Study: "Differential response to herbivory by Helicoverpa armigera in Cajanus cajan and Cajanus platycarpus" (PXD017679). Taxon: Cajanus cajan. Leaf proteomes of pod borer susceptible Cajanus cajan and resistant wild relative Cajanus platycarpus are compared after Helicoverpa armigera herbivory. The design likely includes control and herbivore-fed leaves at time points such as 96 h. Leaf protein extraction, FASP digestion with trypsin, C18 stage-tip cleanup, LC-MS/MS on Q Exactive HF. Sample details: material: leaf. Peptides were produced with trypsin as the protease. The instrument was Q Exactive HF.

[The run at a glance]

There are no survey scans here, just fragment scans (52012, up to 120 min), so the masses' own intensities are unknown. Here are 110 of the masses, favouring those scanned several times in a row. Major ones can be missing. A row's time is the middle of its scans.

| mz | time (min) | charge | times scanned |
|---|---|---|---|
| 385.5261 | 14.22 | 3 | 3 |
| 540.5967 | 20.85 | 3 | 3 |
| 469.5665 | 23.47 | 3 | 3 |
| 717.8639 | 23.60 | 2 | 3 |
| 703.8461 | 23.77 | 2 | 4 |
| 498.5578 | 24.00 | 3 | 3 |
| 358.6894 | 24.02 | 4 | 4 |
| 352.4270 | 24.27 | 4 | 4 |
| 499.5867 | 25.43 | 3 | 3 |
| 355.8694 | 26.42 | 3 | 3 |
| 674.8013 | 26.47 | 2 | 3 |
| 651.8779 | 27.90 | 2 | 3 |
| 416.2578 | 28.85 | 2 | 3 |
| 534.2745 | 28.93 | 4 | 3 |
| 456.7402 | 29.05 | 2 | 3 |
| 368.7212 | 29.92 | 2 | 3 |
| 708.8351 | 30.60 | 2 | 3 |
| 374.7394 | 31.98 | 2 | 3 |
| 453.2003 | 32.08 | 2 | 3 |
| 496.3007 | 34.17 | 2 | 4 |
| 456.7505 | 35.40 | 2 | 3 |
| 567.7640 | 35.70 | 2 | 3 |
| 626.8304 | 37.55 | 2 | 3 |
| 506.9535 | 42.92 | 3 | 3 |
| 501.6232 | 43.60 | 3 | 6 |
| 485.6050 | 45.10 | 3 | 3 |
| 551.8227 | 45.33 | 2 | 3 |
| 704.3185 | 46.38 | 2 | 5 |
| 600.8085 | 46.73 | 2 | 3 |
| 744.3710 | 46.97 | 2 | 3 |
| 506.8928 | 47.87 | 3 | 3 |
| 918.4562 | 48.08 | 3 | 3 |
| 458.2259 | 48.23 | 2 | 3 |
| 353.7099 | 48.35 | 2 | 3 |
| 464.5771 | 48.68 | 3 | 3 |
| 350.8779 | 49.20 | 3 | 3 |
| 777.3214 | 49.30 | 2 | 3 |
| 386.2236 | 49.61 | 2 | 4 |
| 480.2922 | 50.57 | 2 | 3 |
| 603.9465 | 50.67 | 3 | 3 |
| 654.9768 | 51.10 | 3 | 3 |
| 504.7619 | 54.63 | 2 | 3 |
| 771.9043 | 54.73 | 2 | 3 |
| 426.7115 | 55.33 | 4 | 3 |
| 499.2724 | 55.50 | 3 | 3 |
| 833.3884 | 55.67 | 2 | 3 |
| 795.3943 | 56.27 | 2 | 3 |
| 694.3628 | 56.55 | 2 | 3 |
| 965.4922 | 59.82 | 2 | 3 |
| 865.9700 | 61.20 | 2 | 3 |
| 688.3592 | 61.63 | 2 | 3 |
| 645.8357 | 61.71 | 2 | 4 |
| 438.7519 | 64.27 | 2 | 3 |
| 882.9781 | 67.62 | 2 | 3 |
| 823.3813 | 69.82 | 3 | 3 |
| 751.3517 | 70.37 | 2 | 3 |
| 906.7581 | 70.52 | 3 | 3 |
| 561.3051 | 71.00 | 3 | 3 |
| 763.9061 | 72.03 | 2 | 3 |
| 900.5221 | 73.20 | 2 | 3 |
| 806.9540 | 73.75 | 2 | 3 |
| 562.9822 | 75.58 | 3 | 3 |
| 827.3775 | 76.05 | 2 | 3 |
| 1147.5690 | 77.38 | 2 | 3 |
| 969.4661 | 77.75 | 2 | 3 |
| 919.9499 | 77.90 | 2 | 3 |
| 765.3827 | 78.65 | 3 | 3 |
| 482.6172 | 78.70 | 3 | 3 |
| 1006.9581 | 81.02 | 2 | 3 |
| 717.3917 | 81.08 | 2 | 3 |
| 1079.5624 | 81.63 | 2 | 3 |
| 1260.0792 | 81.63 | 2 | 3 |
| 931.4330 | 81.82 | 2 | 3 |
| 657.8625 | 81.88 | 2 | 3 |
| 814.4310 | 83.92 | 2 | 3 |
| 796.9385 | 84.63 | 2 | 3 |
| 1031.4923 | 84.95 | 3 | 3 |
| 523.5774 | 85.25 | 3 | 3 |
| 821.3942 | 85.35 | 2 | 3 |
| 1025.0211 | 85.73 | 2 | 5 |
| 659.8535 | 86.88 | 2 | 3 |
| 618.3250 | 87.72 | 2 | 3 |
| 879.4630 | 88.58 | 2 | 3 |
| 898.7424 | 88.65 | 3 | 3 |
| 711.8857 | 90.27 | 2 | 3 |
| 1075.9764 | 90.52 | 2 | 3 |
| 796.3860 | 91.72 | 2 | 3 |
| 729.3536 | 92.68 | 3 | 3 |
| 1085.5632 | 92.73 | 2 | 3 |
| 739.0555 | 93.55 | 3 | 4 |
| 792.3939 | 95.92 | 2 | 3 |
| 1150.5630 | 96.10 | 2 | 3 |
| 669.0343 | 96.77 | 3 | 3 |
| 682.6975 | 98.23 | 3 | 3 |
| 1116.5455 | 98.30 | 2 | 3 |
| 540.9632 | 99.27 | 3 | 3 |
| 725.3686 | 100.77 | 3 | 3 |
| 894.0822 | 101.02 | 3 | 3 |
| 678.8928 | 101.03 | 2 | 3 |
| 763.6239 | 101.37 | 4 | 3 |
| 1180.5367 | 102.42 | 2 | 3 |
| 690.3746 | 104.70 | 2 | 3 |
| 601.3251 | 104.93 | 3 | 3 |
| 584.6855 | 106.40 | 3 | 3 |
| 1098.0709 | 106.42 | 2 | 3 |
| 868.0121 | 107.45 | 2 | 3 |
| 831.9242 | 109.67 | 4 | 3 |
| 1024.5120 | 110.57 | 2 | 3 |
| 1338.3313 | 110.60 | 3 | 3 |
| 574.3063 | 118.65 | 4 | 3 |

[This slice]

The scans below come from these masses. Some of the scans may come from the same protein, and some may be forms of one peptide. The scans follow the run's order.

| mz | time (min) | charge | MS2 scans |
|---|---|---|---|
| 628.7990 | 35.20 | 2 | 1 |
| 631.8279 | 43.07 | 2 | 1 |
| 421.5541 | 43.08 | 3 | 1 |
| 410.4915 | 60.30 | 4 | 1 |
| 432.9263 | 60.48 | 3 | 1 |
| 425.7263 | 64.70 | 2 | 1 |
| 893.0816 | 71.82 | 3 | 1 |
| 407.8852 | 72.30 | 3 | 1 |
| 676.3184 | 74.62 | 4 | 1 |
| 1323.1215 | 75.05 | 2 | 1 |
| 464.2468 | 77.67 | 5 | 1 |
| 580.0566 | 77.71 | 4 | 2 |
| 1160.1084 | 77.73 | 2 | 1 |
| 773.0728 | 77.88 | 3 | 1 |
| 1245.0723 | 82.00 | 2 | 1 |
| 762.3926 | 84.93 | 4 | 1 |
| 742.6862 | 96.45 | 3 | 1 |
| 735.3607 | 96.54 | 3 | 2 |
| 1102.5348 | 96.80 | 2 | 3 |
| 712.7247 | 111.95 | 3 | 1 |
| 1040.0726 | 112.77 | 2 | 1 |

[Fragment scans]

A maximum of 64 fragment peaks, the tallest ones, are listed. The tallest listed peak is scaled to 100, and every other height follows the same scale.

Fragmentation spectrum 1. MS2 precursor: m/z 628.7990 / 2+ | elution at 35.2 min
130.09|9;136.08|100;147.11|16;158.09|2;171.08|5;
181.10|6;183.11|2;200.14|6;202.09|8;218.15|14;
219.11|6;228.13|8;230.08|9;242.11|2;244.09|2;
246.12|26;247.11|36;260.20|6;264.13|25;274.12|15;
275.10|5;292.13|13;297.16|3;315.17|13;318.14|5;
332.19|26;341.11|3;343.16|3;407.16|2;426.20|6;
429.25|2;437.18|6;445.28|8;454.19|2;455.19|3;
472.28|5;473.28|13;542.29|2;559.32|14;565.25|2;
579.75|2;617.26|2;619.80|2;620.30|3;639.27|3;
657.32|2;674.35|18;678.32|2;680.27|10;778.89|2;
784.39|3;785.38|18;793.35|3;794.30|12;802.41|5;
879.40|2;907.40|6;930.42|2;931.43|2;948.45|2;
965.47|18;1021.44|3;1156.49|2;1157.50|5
Fragment ions: imm(Y) at 136.08; y3+ at 332.19; a2+ at 264.13; y7-NH3+ at 785.38; y6+ at 674.35; y8+ at 965.47; y1+ at 147.11; b2-H2O+ at 274.12; y5+ at 559.32; y2+ at 218.15; y3-NH3+ at 315.17; b2+ at 292.13; b6-H2O+ at 794.30; b5-H2O+ at 680.27; y1-NH3+ at 130.09; internal DN at 230.08; y4+ at 445.28; internal NI at 228.13; b7-H2O+ at 907.40; b3-H2O+ at 437.18; y2-H2O+ at 200.14; y7+ at 802.41; b2-NH3+ at 275.10; precursor-H2O++ 13C at 620.30; internal DNI at 343.16; b8-H2O+ at 1021.44; y7-H2O+ at 784.39; b3+ at 455.19; internal YQD at 407.16; internal QD at 244.09; precursor-H2O++ at 619.80; y8-NH3+ at 948.45; b4-H2O+ at 565.25; y6-NH3+ at 657.32; y5-NH3+ at 542.29
Best match: QYYQDNINAK, 0.99
Source protein: Thymus-specific serine protease (KK1_041922, A0A151R335)

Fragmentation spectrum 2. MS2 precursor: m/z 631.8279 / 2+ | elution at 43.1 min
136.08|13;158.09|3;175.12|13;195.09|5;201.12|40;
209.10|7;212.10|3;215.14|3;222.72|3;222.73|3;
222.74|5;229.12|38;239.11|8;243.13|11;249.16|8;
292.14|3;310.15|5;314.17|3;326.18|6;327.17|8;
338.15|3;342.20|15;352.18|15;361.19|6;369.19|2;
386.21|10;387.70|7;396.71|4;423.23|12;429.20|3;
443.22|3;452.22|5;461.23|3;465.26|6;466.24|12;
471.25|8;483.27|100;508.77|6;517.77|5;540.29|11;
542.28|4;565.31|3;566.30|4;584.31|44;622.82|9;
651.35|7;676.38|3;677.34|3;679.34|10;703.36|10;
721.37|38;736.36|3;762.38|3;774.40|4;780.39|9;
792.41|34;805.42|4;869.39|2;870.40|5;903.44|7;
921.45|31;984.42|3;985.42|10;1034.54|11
Fragment ions: y5+ at 483.27; y6+ at 584.31; a2+ at 201.12; b2+ at 229.12; y7+ at 721.37; y8+ at 792.41; y9+ at 921.45; y7-H2O++ at 352.18; b3+ at 342.20; y1+ at 175.12; y5-NH3+ at 466.24; internal LE at 243.13; y10+ at 1034.54; y4+ at 386.21; y7-H2O+ at 703.36; b6+ at 679.34; precursor-H2O++ at 622.82; b7+ at 780.39; b4+ at 471.25; internal HT at 239.11; y8-H2O++ at 387.70; y9-H2O+ at 903.44; internal AH at 209.10; a6+ at 651.35; y10-H2O++ at 508.77; y7++ at 361.19; y9-H2O++ at 452.22; internal AHT at 310.15; y10++ at 517.77; y8-H2O+ at 774.40; b5+ at 542.28; y6-H2O+ at 566.30; y8++ at 396.71; internal PGG at 212.10; internal EAH at 338.15; y9++ at 461.23; internal LEA at 314.17; internal LE-CO at 215.14; b7-H2O+ at 762.38; y1-NH3+ at 158.09; y11-H2O++ at 565.31; internal AHT-H2O at 292.14; y4-NH3+ at 369.19
Best match: DLLEAHTPPGGR, 0.99
Source protein: photosystem I (KK1_042106, A0A151R2E0)

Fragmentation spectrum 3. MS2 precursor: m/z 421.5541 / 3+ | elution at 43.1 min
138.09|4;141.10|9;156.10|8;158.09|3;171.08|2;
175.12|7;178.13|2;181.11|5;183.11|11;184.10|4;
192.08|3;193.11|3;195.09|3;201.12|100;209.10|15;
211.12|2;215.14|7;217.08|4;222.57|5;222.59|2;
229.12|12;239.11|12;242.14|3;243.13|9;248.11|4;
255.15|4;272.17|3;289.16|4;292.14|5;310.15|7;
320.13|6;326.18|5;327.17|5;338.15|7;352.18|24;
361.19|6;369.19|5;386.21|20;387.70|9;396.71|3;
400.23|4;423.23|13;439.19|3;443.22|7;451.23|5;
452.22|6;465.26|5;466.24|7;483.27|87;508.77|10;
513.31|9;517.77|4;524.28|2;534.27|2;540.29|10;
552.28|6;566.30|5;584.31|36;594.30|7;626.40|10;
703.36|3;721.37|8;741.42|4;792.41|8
The same neutral mass as scan 2, at another charge and at about the same time. Recurring here: that scan's y4+, y5+, y6+, y7+, y7++, y8+, y8++ and y10++.
Fragment ions: a2+ at 201.12; y5+ at 483.27; y6+ at 584.31; y7-H2O++ at 352.18; y4+ at 386.21; internal AH at 209.10; b2+ at 229.12; internal HT at 239.11; y10-H2O++ at 508.77; y8-H2O++ at 387.70; internal LE at 243.13; y8+ at 792.41; y7+ at 721.37; y5-NH3+ at 466.24; internal LE-CO at 215.14; internal EAH at 338.15; internal AHT at 310.15; y1+ at 175.12; internal EAH-H2O at 320.13; y9-H2O++ at 452.22; y7++ at 361.19; y6-H2O+ at 566.30; internal AHT-H2O at 292.14; internal AH-CO at 181.11; y4-NH3+ at 369.19; internal LEAH at 451.23; y10++ at 517.77; y3+ at 289.16; y5++ at 242.14; internal EAHT at 439.19; y8++ at 396.71; y1-NH3+ at 158.09; y7-H2O+ at 703.36; internal HT-CO at 211.12
Best match: DLLEAHTPPGGR, 0.99
Source protein: photosystem I (KK1_042106, A0A151R2E0)
Likely co-fragmented peptide: TDLLQPR (2+), giving b2+ at 217.08; y2+ at 272.17; y3+ at 400.23; y4+ at 513.31; y5+ at 626.40; y6+ at 741.42

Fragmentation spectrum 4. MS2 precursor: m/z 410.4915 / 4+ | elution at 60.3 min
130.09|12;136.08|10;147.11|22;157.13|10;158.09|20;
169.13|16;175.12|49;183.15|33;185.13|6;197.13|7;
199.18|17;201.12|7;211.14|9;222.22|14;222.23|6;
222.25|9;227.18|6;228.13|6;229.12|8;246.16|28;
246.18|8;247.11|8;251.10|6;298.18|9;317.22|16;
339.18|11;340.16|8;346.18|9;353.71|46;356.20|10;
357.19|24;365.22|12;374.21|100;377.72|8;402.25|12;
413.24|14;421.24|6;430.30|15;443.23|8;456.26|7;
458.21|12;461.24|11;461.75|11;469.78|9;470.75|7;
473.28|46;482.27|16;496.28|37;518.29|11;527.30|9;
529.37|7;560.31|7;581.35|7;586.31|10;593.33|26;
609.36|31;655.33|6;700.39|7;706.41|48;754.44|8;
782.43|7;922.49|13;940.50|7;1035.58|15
Fragment ions: y3+ at 374.21; y1+ at 175.12; y4+ at 473.28; y2+ at 246.16; y3-NH3+ at 357.19; y1-NH3+ at 158.09; b9-H2O+ at 1035.58; b3+ at 458.21; b9-H2O++ at 518.29; y3-H2O+ at 356.20; b4+ at 586.31; b9++ at 527.30; a6+ at 754.44; y4-NH3+ at 456.26; b6+ at 782.43
Best match: WRDKPVALSIVQAR, 0.95
Source protein: photosystem I (KK1_042106, A0A151R2E0)

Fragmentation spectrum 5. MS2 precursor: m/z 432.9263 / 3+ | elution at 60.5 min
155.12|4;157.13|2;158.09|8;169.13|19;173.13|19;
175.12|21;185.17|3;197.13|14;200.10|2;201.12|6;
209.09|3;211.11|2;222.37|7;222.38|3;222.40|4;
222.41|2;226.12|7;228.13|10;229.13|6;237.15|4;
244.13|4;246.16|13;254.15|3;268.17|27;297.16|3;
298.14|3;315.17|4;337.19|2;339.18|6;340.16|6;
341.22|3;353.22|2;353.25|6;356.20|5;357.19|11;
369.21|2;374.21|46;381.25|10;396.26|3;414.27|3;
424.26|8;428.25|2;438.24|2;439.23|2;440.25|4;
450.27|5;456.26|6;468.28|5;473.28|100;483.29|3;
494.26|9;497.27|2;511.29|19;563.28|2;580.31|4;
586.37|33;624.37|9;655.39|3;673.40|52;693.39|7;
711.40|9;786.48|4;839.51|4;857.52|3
Compared with scan 4, the neutral mass is about 342.18 Da lighter. Shared peaks include scan 4's y1+, y2+, y3+ and y4+. Shifted by that mass, divided by the ion's charge: that scan's b4+ to 244.13 (b2+ here), b6+ to 440.25 (b4+ here), b9++ to 356.20 (b7++ here).
Fragment ions: y4+ at 473.28; y6+ at 673.40; y3+ at 374.21; y5+ at 586.37; internal PVA at 268.17; y1+ at 175.12; internal PV-CO at 169.13; internal LS-CO at 173.13; b5+ at 511.29; internal PV at 197.13; y2+ at 246.16; y3-NH3+ at 357.19; internal PVAL at 381.25; internal VQ at 228.13; b6+ at 624.37; b7+ at 711.40; b5-NH3+ at 494.26; y1-NH3+ at 158.09; b7-H2O+ at 693.39; b2-H2O+ at 226.12; internal LS at 201.12; y2-NH3+ at 229.13; y4-NH3+ at 456.26; b7++ at 356.20; internal PVALS at 468.28; b4+ at 440.25; b2+ at 244.13; y8-H2O+ at 839.51; y4++ at 237.15; y7+ at 786.48; a5+ at 483.29; internal KPVA at 396.26; y6-H2O+ at 655.39; y8+ at 857.52; internal IVQ at 341.22; internal QA at 200.10; internal SIVQ at 428.25
Best match: DKPVALSIVQAR, 0.99
Source protein: photosystem I (KK1_042106, A0A151R2E0)

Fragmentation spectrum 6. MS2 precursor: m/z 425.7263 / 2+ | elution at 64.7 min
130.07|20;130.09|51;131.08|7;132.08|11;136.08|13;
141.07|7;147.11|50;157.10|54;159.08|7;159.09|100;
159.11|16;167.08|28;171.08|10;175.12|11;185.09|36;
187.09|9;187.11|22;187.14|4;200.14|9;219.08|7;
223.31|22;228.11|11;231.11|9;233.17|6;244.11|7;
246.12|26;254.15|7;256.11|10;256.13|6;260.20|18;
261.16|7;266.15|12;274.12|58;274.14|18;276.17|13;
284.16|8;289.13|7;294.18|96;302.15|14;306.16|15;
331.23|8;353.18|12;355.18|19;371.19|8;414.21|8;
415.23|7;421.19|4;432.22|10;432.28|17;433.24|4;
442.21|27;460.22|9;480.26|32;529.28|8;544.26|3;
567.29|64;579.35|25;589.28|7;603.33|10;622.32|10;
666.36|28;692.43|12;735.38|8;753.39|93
Fragment ions: imm(W) at 159.09; y2+ at 294.18; y6+ at 753.39; y4+ at 567.29; internal SW at 274.12; a2+ at 157.10; y1-NH3+ at 130.09; y1+ at 147.11; b2+ at 185.09; y3+ at 480.26; y5+ at 666.36; b2-H2O+ at 167.08; internal SW-CO at 246.12; internal SV at 187.11; internal SVS at 274.14; internal SV-CO at 159.11; y2-H2O+ at 276.17; b3-H2O+ at 266.15; b4-H2O+ at 353.18; internal SW-H2O at 256.11; internal SVSW at 460.22; b3+ at 284.16; b4+ at 371.19; y6-H2O+ at 735.38; internal SVS-H2O at 256.13; internal SWF at 421.19
Best match: PSVSWFK, 0.99
Source protein: photosystem I (KK1_042106, A0A151R2E0)

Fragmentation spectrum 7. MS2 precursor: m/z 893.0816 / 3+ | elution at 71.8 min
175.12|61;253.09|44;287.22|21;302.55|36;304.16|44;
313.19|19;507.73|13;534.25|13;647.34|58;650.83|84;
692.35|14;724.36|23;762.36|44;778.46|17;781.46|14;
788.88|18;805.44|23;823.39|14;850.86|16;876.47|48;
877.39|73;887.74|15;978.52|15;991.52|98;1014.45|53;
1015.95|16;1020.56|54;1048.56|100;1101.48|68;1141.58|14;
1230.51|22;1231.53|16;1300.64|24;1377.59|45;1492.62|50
Fragment ions: b9+ at 1048.56; b11++ at 650.83; y7+ at 877.39; y9+ at 1101.48; y1+ at 175.12; y5+ at 647.34; a9+ at 1020.56; y8+ at 1014.45; y12+ at 1492.62; b7+ at 876.47; y11+ at 1377.59; internal HD at 253.09; y2+ at 304.16; y6+ at 762.36; b11+ at 1300.64; b6+ at 805.44; b12++ at 724.36; y10+ at 1230.51; b13++ at 788.88; b17++ at 1015.95; y14++ at 850.86; b5+ at 692.35; b14-H2O++ at 823.39; y8++ at 507.73; y4+ at 534.25
Best match: RIW[Dioxidation]FGIATAHDFESHDDITEER, 0.85 / other, 0.15
Source protein: photosystem I (KK1_042106, A0A151R2E0)

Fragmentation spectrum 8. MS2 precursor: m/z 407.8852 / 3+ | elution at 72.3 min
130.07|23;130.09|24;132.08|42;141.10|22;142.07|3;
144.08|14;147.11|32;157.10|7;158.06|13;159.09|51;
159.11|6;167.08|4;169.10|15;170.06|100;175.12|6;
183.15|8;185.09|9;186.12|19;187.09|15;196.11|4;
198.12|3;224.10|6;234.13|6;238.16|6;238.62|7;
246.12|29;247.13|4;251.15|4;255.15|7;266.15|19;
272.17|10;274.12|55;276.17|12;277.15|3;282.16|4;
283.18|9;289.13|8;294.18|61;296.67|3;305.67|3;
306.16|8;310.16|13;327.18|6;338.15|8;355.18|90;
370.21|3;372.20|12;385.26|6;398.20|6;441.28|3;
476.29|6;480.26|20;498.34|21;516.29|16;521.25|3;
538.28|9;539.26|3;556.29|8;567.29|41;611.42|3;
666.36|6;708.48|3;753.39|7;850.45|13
Relative to scan 6, the neutral mass is about 371.20 Da heavier. The peaks in common include scan 6's y1+, y2+, y3+, y4+, y5+ and y6+. Moved by the same mass: scan 6's b2+ to 556.29 (b4+ here).
Fragment ions: b2-NH3+ at 355.18; y2+ at 294.18; imm(W) at 159.09; y4+ at 567.29; y1+ at 147.11; y1-NH3+ at 130.09; y3+ at 480.26; y7+ at 850.45; b2+ at 372.20; y2-H2O+ at 276.17; b8++ at 538.28; b4+ at 556.29; y6+ at 753.39; y5+ at 666.36; internal K[Carbamidomethyl]PS at 370.21; b4-NH3+ at 539.26; y2-NH3+ at 277.15
Best match: WK[Carbamidomethyl]PSVSWFK, 0.75 / other, 0.25
Source protein: photosystem I (KK1_042106, A0A151R2E0), if the peptide is right

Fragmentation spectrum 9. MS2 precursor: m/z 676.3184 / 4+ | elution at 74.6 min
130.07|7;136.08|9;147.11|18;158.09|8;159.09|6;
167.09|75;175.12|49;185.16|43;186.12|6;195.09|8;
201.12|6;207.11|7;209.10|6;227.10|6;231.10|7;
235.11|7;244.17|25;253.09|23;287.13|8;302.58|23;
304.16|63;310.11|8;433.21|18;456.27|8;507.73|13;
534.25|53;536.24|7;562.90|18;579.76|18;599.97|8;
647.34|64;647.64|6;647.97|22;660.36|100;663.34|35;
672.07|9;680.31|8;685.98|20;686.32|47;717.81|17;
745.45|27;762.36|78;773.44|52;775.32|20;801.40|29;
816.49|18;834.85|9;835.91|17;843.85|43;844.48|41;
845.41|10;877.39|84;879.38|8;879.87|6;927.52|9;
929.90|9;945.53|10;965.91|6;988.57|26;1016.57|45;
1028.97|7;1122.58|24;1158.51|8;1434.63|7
Compared with scan 7, this peptide measures about 25.02 Da heavier. Shared peaks include scan 7's y1+, y2+, y4+, y5+, y6+ and y7+.
Fragment ions: b5+ at 660.36; y7+ at 877.39; y6+ at 762.36; y5+ at 647.34; y2+ at 304.16; y4+ at 534.25; b6+ at 773.44; y1+ at 175.12; b17+++ 13C at 686.32; b9+ at 1016.57; y13++ at 843.85; b7+ at 844.48; a6+ at 745.45; a9+ at 988.57; internal HD at 253.09; b17+++ at 685.98; y12++ at 775.32; a7+ at 816.49; y3+ at 433.21; y13+++ at 562.90; y9++ at 579.76; y11++ at 717.81; b8+ at 945.53; y15++ at 929.90; b8-H2O+ at 927.52; precursor-NH3++++ at 672.07; y13-H2O++ at 834.85; b3+ at 456.27; internal H[Carbamidomethyl]D at 310.11; y9+ at 1158.51; y1-NH3+ at 158.09; y2-NH3+ at 287.13; y8++ at 536.24; internal TE at 231.10; internal AH at 209.10; b16+++ at 647.64; imm(W) at 159.09
Best match: RIWFGIATAHDFESH[Carbamidomethyl]DDITEER, 0.70 / other, 0.30
Source protein: photosystem I (KK1_042106, A0A151R2E0), if the peptide is right

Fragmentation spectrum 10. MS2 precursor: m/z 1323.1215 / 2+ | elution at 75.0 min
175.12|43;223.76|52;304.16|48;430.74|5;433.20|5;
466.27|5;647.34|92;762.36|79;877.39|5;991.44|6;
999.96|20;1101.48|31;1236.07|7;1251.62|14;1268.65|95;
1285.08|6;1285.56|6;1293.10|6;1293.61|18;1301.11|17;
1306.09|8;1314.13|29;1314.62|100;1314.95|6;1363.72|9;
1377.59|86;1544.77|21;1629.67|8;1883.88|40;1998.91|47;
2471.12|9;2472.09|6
Against scan 7, this peptide measures about 31.99 Da lighter. The peaks in common include that scan's y1+, y2+, y5+, y6+, y7+, y9+ and y11+. Shifted by that mass, divided by the ion's charge: scan 7's b11+ to 1268.65, b17++ to 999.96.
Fragment ions: precursor-NH3++ at 1314.62; b11+ at 1268.65; y5+ at 647.34; y11+ at 1377.59; y6+ at 762.36; y2+ at 304.16; b17+ at 1998.91; y1+ at 175.12; b16+ at 1883.88; y9+ at 1101.48; precursor-H2O++ at 1314.13; b13+ at 1544.77; b17++ at 999.96; b11-NH3+ at 1251.62; b21+ at 2471.12; y13+ at 1629.67; b21++ at 1236.07; b17-NH3++ at 991.44; y21-NH3+ at 2472.09; y7+ at 877.39; y3+ at 433.20
Best match: RIWFGIATAHDFESHDDITEER, 0.90
Source protein: photosystem I (KK1_042106, A0A151R2E0)

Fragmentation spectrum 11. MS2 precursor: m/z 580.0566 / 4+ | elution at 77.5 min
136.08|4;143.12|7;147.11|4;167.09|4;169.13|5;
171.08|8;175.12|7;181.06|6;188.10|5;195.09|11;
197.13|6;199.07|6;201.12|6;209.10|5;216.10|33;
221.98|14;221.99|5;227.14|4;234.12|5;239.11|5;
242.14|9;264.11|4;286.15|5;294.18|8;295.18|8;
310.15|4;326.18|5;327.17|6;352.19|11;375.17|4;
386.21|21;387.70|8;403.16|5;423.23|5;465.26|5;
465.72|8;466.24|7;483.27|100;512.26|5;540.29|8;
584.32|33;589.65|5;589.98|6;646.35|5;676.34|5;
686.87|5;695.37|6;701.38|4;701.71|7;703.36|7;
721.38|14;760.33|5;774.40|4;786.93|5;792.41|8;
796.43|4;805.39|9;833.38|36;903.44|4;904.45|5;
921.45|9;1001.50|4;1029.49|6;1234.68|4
Against scan 2, the neutral mass is about 1054.56 Da heavier. Shared peaks include scan 2's y1+, y4+, y5+, y6+, y7+, y8+ and y9+.
Fragment ions: y5+ at 483.27; b2+ at 216.10; y6+ at 584.32; y4+ at 386.21; y7+ at 721.38; y7-H2O++ at 352.19; internal GH at 195.09; y5++ at 242.14; y9+ at 921.45; y8+ at 792.41; y8-H2O++ at 387.70; y1+ at 175.12; y7-H2O+ at 703.36; y20+++ 13C at 701.71; y5-NH3+ at 466.24; internal SI at 201.12; b2-NH3+ at 199.07; internal HT at 239.11; y13-H2O++ at 686.87; b4-NH3+ at 403.16; internal AH at 209.10; y15-H2O++ at 786.93; a2+ at 188.10; y20+++ at 701.38; y9-H2O+ at 903.44; internal AHT at 310.15; internal GH-CO at 167.09; y8-H2O+ at 774.40
Best match: TNFGIGHSIKDLLEAHTPPGGR, 0.90
Source protein: photosystem I (KK1_042106, A0A151R2E0)

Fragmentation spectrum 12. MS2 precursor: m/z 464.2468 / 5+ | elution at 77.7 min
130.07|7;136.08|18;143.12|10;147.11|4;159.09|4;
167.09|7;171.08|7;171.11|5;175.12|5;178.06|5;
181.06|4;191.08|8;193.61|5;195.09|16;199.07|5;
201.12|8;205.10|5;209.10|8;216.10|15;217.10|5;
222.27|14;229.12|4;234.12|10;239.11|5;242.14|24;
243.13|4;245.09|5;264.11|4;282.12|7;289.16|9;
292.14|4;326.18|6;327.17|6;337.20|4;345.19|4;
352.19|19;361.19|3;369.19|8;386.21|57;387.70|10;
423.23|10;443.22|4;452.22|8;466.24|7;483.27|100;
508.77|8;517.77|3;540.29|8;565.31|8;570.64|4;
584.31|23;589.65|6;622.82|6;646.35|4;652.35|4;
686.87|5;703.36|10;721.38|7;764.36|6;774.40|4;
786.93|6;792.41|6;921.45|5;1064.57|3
The same neutral mass as scan 11, at another charge and at about the same time. The peaks in common include scan 11's y1+, y4+, y5+, y5++, y6+, y7+, y8+ and y9+.
Fragment ions: y5+ at 483.27; y4+ at 386.21; y5++ at 242.14; y6+ at 584.31; y7-H2O++ at 352.19; internal GH at 195.09; b2+ at 216.10; y8-H2O++ at 387.70; y7-H2O+ at 703.36; internal GI-CO at 143.12; y3+ at 289.16; y9-H2O++ at 452.22; y11-H2O++ at 565.31; y10-H2O++ at 508.77; y4-NH3+ at 369.19; internal AH at 209.10; internal SI at 201.12; internal GH-CO at 167.09; y5-NH3+ at 466.24; internal GHS at 282.12; y7+ at 721.38; y12-H2O++ at 622.82; y15-H2O++ at 786.93; y8+ at 792.41; y13-H2O++ at 686.87; internal HT at 239.11; y4++ at 193.61; y1+ at 175.12; internal FG at 205.10; internal GI at 171.11; y9+ at 921.45; b2-NH3+ at 199.07; y19+++ at 652.35; y8-H2O+ at 774.40; internal DL at 229.12; internal GHS-H2O at 264.11; internal LE at 243.13; y10++ at 517.77; y7++ at 361.19
Best match: TNFGIGHSIKDLLEAHTPPGGR, 0.99
Source protein: photosystem I (KK1_042106, A0A151R2E0)

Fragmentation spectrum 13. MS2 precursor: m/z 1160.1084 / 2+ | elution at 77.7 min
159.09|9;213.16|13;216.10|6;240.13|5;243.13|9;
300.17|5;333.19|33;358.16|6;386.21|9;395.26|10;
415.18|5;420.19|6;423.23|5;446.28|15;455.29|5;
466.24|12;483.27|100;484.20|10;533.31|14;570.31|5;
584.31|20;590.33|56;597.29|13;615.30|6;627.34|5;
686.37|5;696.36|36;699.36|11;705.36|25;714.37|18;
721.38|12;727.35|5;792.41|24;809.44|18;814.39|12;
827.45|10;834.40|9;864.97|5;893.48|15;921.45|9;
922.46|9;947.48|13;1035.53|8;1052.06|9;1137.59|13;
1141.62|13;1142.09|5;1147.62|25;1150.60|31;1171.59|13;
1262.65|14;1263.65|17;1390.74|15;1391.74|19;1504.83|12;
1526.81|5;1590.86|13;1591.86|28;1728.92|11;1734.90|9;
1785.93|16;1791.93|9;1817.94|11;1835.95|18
Fragment ions: y5+ at 483.27; precursor-NH3++ at 1150.60; y15+ 13C at 1591.86; y11+ at 1147.62; y8+ at 792.41; y6+ at 584.31; y13+ 13C at 1391.74; y12+ 13C at 1263.65; y13+ at 1390.74; y12+ at 1262.65; y15+ at 1590.86; b8+ at 814.39; y5-NH3+ at 466.24; y7+ at 721.38; a7+ at 699.36; y9+ 13C at 922.46; y4+ at 386.21; y9+ at 921.45; b2+ at 216.10; b4+ at 420.19; b7+ at 727.35
Best match: TNFGIGHSIKDLLEAHTPPGGR as its M+2 isotope, 0.99
Source protein: photosystem I (KK1_042106, A0A151R2E0)

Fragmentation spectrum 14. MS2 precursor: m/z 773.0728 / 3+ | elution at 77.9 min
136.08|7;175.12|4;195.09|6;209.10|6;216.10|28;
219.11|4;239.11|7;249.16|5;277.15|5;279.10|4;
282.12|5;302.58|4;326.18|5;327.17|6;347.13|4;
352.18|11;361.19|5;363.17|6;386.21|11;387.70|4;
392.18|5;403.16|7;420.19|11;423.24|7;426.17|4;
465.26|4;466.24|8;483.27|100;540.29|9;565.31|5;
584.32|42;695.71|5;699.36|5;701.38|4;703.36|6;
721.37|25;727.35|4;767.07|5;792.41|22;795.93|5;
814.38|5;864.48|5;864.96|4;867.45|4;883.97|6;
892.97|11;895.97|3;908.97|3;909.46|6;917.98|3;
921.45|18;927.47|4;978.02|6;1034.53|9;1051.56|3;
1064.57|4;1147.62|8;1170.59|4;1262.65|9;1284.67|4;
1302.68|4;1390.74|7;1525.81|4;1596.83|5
The same neutral mass as scan 11, in a different charge state and at about the same time. Recurring here: scan 11's y1+, y4+, y5+, y6+, y7+, y8+, y9+ and y20+++.
Fragment ions: y5+ at 483.27; y6+ at 584.32; b2+ at 216.10; y7+ at 721.37; y8+ at 792.41; y9+ at 921.45; y4+ at 386.21; y17++ at 892.97; y7-H2O++ at 352.18; b4+ at 420.19; y12+ at 1262.65; y10+ at 1034.53; y5-NH3+ at 466.24; y11+ at 1147.62; b4-NH3+ at 403.16; y13+ at 1390.74; internal HT at 239.11; y7-H2O+ at 703.36; internal AH at 209.10; internal GH at 195.09; b9-H2O+ at 909.46; y19++ at 978.02; b3+ at 363.17; y17-H2O++ at 883.97; precursor-H2O+++ at 767.07; y11-H2O++ at 565.31; y7++ at 361.19; a7+ at 699.36; y15++ at 795.93; b8+ at 814.38; b15+ at 1596.83; internal GHS at 282.12; b14+ at 1525.81; y20+++ at 701.38; y1+ at 175.12; b7+ at 727.35; b9+ at 927.47; b16++ at 867.45; y8-H2O++ at 387.70; b11+ at 1170.59; b17-H2O++ at 908.97; y20++ at 1051.56; b17++ at 917.98
Best match: TNFGIGHSIKDLLEAHTPPGGR, 0.99
Source protein: photosystem I (KK1_042106, A0A151R2E0)

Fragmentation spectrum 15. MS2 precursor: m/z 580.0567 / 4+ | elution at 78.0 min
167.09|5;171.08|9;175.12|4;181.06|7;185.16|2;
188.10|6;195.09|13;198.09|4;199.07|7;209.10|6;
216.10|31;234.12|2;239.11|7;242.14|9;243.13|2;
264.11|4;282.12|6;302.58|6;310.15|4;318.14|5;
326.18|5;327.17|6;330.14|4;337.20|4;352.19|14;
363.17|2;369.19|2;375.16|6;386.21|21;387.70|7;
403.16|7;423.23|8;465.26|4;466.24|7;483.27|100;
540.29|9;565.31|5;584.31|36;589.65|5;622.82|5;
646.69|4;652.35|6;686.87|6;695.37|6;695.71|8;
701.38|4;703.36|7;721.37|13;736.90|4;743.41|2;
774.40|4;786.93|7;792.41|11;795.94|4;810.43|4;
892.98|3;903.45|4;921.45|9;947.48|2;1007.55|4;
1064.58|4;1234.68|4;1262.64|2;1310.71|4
Same neutral mass as scan 12, in a different charge state and at about the same time. Recurring here: scan 12's y4+, y5+, y5++, y6+, y7+, y8+, y9+ and y19+++.
Fragment ions: y5+ at 483.27; y6+ at 584.31; b2+ at 216.10; y4+ at 386.21; y7-H2O++ at 352.19; y7+ at 721.37; internal GH at 195.09; y8+ at 792.41; y5++ at 242.14; y9+ at 921.45; b2-NH3+ at 199.07; y15-H2O++ at 786.93; y7-H2O+ at 703.36; b4-NH3+ at 403.16; y8-H2O++ at 387.70; internal HT at 239.11; y5-NH3+ at 466.24; y19+++ at 652.35; y13-H2O++ at 686.87; internal AH at 209.10; a2+ at 188.10; internal GHS at 282.12; y11-H2O++ at 565.31; internal GH-CO at 167.09; y12-H2O++ at 622.82; y9-H2O+ at 903.45; b2-H2O+ at 198.09; y15++ at 795.94; internal AHT at 310.15; y20+++ at 701.38; y8-H2O+ at 774.40; y1+ at 175.12; internal GHS-H2O at 264.11; y17++ at 892.98; y4-NH3+ at 369.19; y12+ at 1262.64; b3+ at 363.17; internal LE at 243.13; y14-H2O++ at 743.41
Best match: TNFGIGHSIKDLLEAHTPPGGR, 0.99
Source protein: photosystem I (KK1_042106, A0A151R2E0)

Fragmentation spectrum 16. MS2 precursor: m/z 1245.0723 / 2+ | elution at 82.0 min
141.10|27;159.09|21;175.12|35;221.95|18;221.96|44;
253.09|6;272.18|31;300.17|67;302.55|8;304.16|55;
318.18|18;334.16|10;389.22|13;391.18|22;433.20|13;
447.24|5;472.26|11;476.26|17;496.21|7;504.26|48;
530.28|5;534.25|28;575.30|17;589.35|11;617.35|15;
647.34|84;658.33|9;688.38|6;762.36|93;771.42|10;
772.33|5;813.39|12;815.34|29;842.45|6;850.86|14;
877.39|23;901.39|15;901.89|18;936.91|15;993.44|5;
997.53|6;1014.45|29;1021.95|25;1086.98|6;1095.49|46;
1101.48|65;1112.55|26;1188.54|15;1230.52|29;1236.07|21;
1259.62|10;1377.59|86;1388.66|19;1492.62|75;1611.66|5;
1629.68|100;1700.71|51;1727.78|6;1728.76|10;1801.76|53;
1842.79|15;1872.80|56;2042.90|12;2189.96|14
Against scan 10, this peptide measures about 156.10 Da lighter. The peaks in common include that scan's y2+, y3+, y5+, y6+, y7+, y9+, y11+ and y13+. Moved by the same mass: scan 10's b11+ to 1112.55 (b10+ here), b13+ to 1388.66 (b12+ here), b16+ to 1727.78 (b15+ here), b17+ to 1842.79 (b16+ here).
Fragment ions: y13+ at 1629.68; y6+ at 762.36; y11+ at 1377.59; y5+ at 647.34; y12+ at 1492.62; b2+ at 300.17; y9+ at 1101.48; y16+ at 1872.80; y2+ at 304.16; y15+ at 1801.76; y14+ at 1700.71; b4+ at 504.26; y19++ at 1095.49; y1+ at 175.12; a2+ at 272.18; y13++ at 815.34; y8+ at 1014.45; y10+ at 1230.52; y4+ at 534.25; b10+ at 1112.55; y18++ at 1021.95; y7+ at 877.39; internal WFG at 391.18; precursor-H2O++ at 1236.07; imm(W) at 159.09; b12+ at 1388.66; y15++ 13C at 901.89; internal FGI at 318.18; a4+ at 476.26; y15++ at 901.39; y20++ at 1188.54; b16+ at 1842.79; y16++ at 936.91; b5+ at 617.35; y19+ at 2189.96; y14++ at 850.86; internal FGIA at 389.22; y3+ at 433.20; y18+ at 2042.90; a5+ at 589.35; b11+ at 1259.62; internal WF at 334.16; b7-H2O+ at 771.42; internal HD at 253.09; b15+ at 1727.78; b9+ at 997.53; y19-NH3++ at 1086.98; b6+ at 688.38; b8-H2O+ at 842.45; y17++ at 993.44; y13-H2O+ at 1611.66; b3+ at 447.24
Best match: IWFGIATAHDFESHDDITEER, 0.99
Source protein: photosystem I (KK1_042106, A0A151R2E0)

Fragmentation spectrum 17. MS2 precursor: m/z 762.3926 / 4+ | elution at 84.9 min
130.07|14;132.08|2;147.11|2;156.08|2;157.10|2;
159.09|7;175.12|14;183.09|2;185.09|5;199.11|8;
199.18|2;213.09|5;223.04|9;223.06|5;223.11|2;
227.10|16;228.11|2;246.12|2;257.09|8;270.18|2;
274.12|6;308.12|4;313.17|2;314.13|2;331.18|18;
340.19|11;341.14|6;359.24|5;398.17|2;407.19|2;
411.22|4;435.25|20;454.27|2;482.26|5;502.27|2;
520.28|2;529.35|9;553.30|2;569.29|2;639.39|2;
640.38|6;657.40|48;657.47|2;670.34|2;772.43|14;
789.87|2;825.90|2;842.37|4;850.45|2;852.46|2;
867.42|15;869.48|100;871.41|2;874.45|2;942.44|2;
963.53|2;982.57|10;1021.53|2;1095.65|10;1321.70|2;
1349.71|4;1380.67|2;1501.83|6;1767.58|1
Fragment ions: none
Best match: no reliable match

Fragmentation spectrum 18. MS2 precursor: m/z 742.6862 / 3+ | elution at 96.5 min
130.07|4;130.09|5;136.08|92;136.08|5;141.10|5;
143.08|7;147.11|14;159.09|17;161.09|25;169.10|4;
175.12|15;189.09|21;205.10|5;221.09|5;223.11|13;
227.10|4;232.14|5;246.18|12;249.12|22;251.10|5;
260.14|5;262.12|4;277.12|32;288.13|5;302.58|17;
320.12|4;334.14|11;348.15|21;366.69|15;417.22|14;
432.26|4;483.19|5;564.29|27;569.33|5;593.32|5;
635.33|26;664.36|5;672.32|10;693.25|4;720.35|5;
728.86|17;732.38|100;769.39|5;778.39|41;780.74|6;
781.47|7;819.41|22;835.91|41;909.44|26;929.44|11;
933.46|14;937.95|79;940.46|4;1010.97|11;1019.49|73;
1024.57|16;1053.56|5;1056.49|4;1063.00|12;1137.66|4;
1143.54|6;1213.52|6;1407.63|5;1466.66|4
Fragment ions: none
Best match: no peptide assigned

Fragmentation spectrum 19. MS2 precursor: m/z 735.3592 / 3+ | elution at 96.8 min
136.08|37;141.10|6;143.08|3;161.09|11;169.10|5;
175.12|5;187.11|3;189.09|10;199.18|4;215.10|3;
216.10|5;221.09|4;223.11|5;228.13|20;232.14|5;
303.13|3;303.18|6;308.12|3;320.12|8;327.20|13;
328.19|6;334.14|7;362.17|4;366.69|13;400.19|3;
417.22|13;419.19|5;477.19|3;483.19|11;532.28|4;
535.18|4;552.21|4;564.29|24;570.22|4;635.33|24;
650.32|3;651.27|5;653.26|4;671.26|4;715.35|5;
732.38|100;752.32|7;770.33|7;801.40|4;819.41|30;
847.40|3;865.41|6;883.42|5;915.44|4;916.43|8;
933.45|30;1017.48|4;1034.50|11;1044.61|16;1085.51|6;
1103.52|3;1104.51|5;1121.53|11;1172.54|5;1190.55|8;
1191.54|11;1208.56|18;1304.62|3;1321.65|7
Fragment ions: y7+ at 732.38; imm(Y) at 136.08; y8+ at 819.41; y9+ at 933.45; y5+ at 564.29; y6+ at 635.33; y12+ at 1208.56; y7++ at 366.69; y4+ at 417.22; internal YGFD at 483.19; a2+ at 161.09; y12-NH3+ at 1191.54; y11+ at 1121.53; y10+ at 1034.50; b2+ at 189.09; internal GFD at 320.12; y9-NH3+ at 916.43; y12-H2O+ at 1190.55; b7-H2O+ at 752.32; b3-H2O+ at 334.14; y13+ at 1321.65; b7+ at 770.33; internal DVL at 328.19; y3+ at 303.18; internal PA-CO at 141.10; b8-H2O+ at 865.41; y2+ at 232.14; internal TN at 216.10; internal GFDV at 419.19; y11-NH3+ at 1104.51; y1+ at 175.12; internal PA at 169.10; y7-NH3+ at 715.35; b8+ at 883.42; b6+ at 671.26; b6-H2O+ at 653.26; y8-H2O+ at 801.40; internal FDV at 362.17; y10-NH3+ at 1017.48; internal YG at 221.09; y9-H2O+ at 915.44; internal DV at 215.10; internal STN at 303.13; y13-NH3+ at 1304.62; y4-NH3+ at 400.19; y11-H2O+ at 1103.52; internal DV-CO at 187.11; internal SYG at 308.12
Best match: TSYGFDVLLSSTNSPAFNAGR, 0.99
Source protein: photosystem I (KK1_042106, A0A151R2E0)

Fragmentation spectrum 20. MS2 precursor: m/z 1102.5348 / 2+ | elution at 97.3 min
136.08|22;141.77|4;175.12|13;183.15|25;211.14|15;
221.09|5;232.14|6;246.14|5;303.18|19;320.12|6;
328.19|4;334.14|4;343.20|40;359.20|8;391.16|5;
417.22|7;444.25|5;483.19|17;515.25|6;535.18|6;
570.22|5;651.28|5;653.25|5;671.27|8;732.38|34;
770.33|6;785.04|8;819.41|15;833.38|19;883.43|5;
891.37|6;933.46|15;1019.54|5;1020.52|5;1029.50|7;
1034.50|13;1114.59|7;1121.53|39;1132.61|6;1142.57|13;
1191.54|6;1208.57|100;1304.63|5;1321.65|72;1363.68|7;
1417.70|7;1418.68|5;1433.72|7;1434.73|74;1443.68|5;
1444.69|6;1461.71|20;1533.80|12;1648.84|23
The same neutral mass as scan 19, at another charge. The peaks in common include scan 19's y4+, y7+, y8+, y9+, y10+, y11+, y12+ and y13+.
Fragment ions: y12+ at 1208.57; y14+ at 1434.73; y13+ at 1321.65; y11+ at 1121.53; y7+ at 732.38; y16+ at 1648.84; imm(Y) at 136.08; y3+ at 303.18; internal YGFD at 483.19; y9+ at 933.46; y8+ at 819.41; y10+ at 1034.50; y1+ at 175.12; y15+ at 1533.80; b6+ at 671.27; y4+ at 417.22; y14-NH3+ at 1417.70; y12-NH3+ at 1191.54; b7+ at 770.33; internal GFD at 320.12; y2+ at 232.14; y13-NH3+ at 1304.63; b4-H2O+ at 391.16; b8+ at 883.43; b6-H2O+ at 653.25; internal YG at 221.09; b3-H2O+ at 334.14; internal DVL at 328.19
Best match: TSYGFDVLLSSTNSPAFNAGR, 0.99
Source protein: photosystem I (KK1_042106, A0A151R2E0)

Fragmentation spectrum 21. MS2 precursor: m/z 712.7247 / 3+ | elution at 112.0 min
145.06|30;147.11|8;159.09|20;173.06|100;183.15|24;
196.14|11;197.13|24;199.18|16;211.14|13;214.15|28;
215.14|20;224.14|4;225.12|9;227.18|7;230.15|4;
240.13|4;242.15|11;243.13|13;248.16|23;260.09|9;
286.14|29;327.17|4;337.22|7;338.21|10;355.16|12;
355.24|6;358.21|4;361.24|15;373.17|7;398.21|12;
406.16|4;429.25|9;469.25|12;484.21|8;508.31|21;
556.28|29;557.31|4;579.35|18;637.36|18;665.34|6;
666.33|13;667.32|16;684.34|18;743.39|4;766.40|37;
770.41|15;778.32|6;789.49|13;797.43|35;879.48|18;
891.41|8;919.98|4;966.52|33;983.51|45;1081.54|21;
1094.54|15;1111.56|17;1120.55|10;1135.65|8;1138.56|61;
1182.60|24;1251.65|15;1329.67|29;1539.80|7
Fragment ions: y8+ at 983.51; y7+ at 797.43; y11+ at 1329.67; y5+ at 556.28; a2+ at 214.15; internal PI-CO at 183.15; y10+ at 1182.60; internal IE-CO at 215.14; imm(W) at 159.09; y6+ at 684.34; b5-H2O+ at 579.35; y9+ at 1111.56; internal IL-CO at 199.18; y6-NH3+ at 667.32; y9-NH3+ at 1094.54; y13++ at 770.41; b7-H2O+ at 789.49; y6-H2O+ at 666.33; internal IE at 243.13; internal PI at 211.14; y3+ at 398.21; y4+ at 469.25; b2+ at 242.15; b3-NH3+ at 338.21; b2-NH3+ at 225.12; internal PIFA at 429.25; b10-H2O+ at 1135.65; y1+ at 147.11; internal IL at 227.18; b3-H2O+ at 337.22; y13+ at 1539.80; y11++ at 665.34; b3+ at 355.24; internal PIFAQ at 557.31; internal PIF at 358.21; b2-H2O+ at 224.14; internal PIFAQW at 743.39
Best match: QILIEPIFAQWIQSAH[Carbamidomethyl]GK, 0.70 / other, 0.30
Source protein: photosystem I (KK1_042106, A0A151R2E0), if the peptide is right

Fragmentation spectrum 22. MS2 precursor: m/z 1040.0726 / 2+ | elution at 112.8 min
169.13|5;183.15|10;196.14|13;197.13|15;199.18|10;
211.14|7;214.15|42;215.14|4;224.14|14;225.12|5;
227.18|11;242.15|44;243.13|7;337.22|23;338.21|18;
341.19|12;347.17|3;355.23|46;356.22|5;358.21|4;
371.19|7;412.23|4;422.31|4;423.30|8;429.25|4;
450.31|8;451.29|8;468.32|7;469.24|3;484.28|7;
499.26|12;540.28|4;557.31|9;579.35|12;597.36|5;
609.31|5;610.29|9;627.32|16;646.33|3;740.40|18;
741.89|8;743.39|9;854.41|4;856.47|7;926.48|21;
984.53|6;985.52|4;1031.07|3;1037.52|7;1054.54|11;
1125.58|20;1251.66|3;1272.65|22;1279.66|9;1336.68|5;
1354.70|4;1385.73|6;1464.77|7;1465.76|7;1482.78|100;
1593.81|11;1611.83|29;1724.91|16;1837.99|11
Fragment ions: y13+ at 1482.78; b3+ at 355.23; b2+ at 242.15; a2+ at 214.15; y14+ at 1611.83; b3-H2O+ at 337.22; y11+ at 1272.65; y8+ at 926.48; y10+ at 1125.58; y7+ at 740.40; b3-NH3+ at 338.21; y15+ at 1724.91; y6+ at 627.32; b2-H2O+ at 224.14; y5+ at 499.26; y3+ at 341.19; b5-H2O+ at 579.35; y14-H2O+ at 1593.81; y16+ at 1837.99; internal IL at 227.18; y9+ at 1054.54; internal PI-CO at 183.15; internal IL-CO at 199.18; internal PIFAQW at 743.39; y6-NH3+ at 610.29; internal PIFAQ at 557.31; b4-H2O+ at 450.31; b4-NH3+ at 451.29; y13++ at 741.89; internal PI at 211.14; y9-NH3+ at 1037.52; internal IE at 243.13; b4+ at 468.32; y13-NH3+ at 1465.76; y13-H2O+ at 1464.77; y12+ at 1385.73; internal LIE at 356.22; b5+ at 597.36; y6-H2O+ at 609.31; b2-NH3+ at 225.12; internal PIF at 358.21; y4+ at 412.23; internal PIFA at 429.25; internal IE-CO at 215.14; precursor-H2O++ at 1031.07; internal FAQ at 347.17
Best match: QILIEPIFAQWIQSAHGK, 0.99
Source protein: photosystem I (KK1_042106, A0A151R2E0)

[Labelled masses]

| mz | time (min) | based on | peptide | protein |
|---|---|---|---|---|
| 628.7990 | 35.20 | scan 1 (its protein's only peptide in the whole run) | QYYQDNINAK | Thymus-specific serine protease (A0A151R335) (rests on one peptide) |
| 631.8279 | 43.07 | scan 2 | DLLEAHTPPGGR | photosystem I (A0A151R2E0) |
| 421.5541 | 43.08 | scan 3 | DLLEAHTPPGGR | photosystem I (A0A151R2E0) |
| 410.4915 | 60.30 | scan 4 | WRDKPVALSIVQAR | photosystem I (A0A151R2E0) |
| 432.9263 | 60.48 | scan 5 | DKPVALSIVQAR | photosystem I (A0A151R2E0) |
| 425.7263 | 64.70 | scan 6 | PSVSWFK | photosystem I (A0A151R2E0) |
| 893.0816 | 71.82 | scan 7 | RIW[Dioxidation]FGIATAHDFESHDDITEER | photosystem I (A0A151R2E0) |
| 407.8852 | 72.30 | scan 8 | WK[Carbamidomethyl]PSVSWFK (uncertain) | photosystem I (A0A151R2E0), if the peptide is right |
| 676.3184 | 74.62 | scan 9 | RIWFGIATAHDFESH[Carbamidomethyl]DDITEER (uncertain) | photosystem I (A0A151R2E0), if the peptide is right |
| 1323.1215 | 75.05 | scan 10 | RIWFGIATAHDFESHDDITEER | photosystem I (A0A151R2E0) |
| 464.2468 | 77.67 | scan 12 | TNFGIGHSIKDLLEAHTPPGGR | photosystem I (A0A151R2E0) |
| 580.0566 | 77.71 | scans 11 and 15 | TNFGIGHSIKDLLEAHTPPGGR | photosystem I (A0A151R2E0) |
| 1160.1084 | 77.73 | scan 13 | TNFGIGHSIKDLLEAHTPPGGR as its M+2 isotope | photosystem I (A0A151R2E0) |
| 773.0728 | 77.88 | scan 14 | TNFGIGHSIKDLLEAHTPPGGR | photosystem I (A0A151R2E0) |
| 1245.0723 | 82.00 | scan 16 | IWFGIATAHDFESHDDITEER | photosystem I (A0A151R2E0) |
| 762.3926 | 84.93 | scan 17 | no label | - |
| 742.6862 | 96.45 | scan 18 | no label | - |
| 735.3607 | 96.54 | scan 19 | TSYGFDVLLSSTNSPAFNAGR | photosystem I (A0A151R2E0) |
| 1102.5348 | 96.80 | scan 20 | TSYGFDVLLSSTNSPAFNAGR | photosystem I (A0A151R2E0) |
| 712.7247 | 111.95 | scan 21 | QILIEPIFAQWIQSAH[Carbamidomethyl]GK (uncertain) | photosystem I (A0A151R2E0), if the peptide is right |
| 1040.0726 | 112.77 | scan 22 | QILIEPIFAQWIQSAHGK | photosystem I (A0A151R2E0) |

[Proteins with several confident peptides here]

- Scans 2, 3, 4, 5, 6, 7, 10, 11, 12, 13, 14, 15, 16, 19, 20 and 22: 9 peptides of photosystem I (KK1_042106, A0A151R2E0). These scans cover residues 20-41, 163-169, 296-317, 455-493 and 696-709 of its 737 residues. Scans 8, 9 and 21 may belong here too.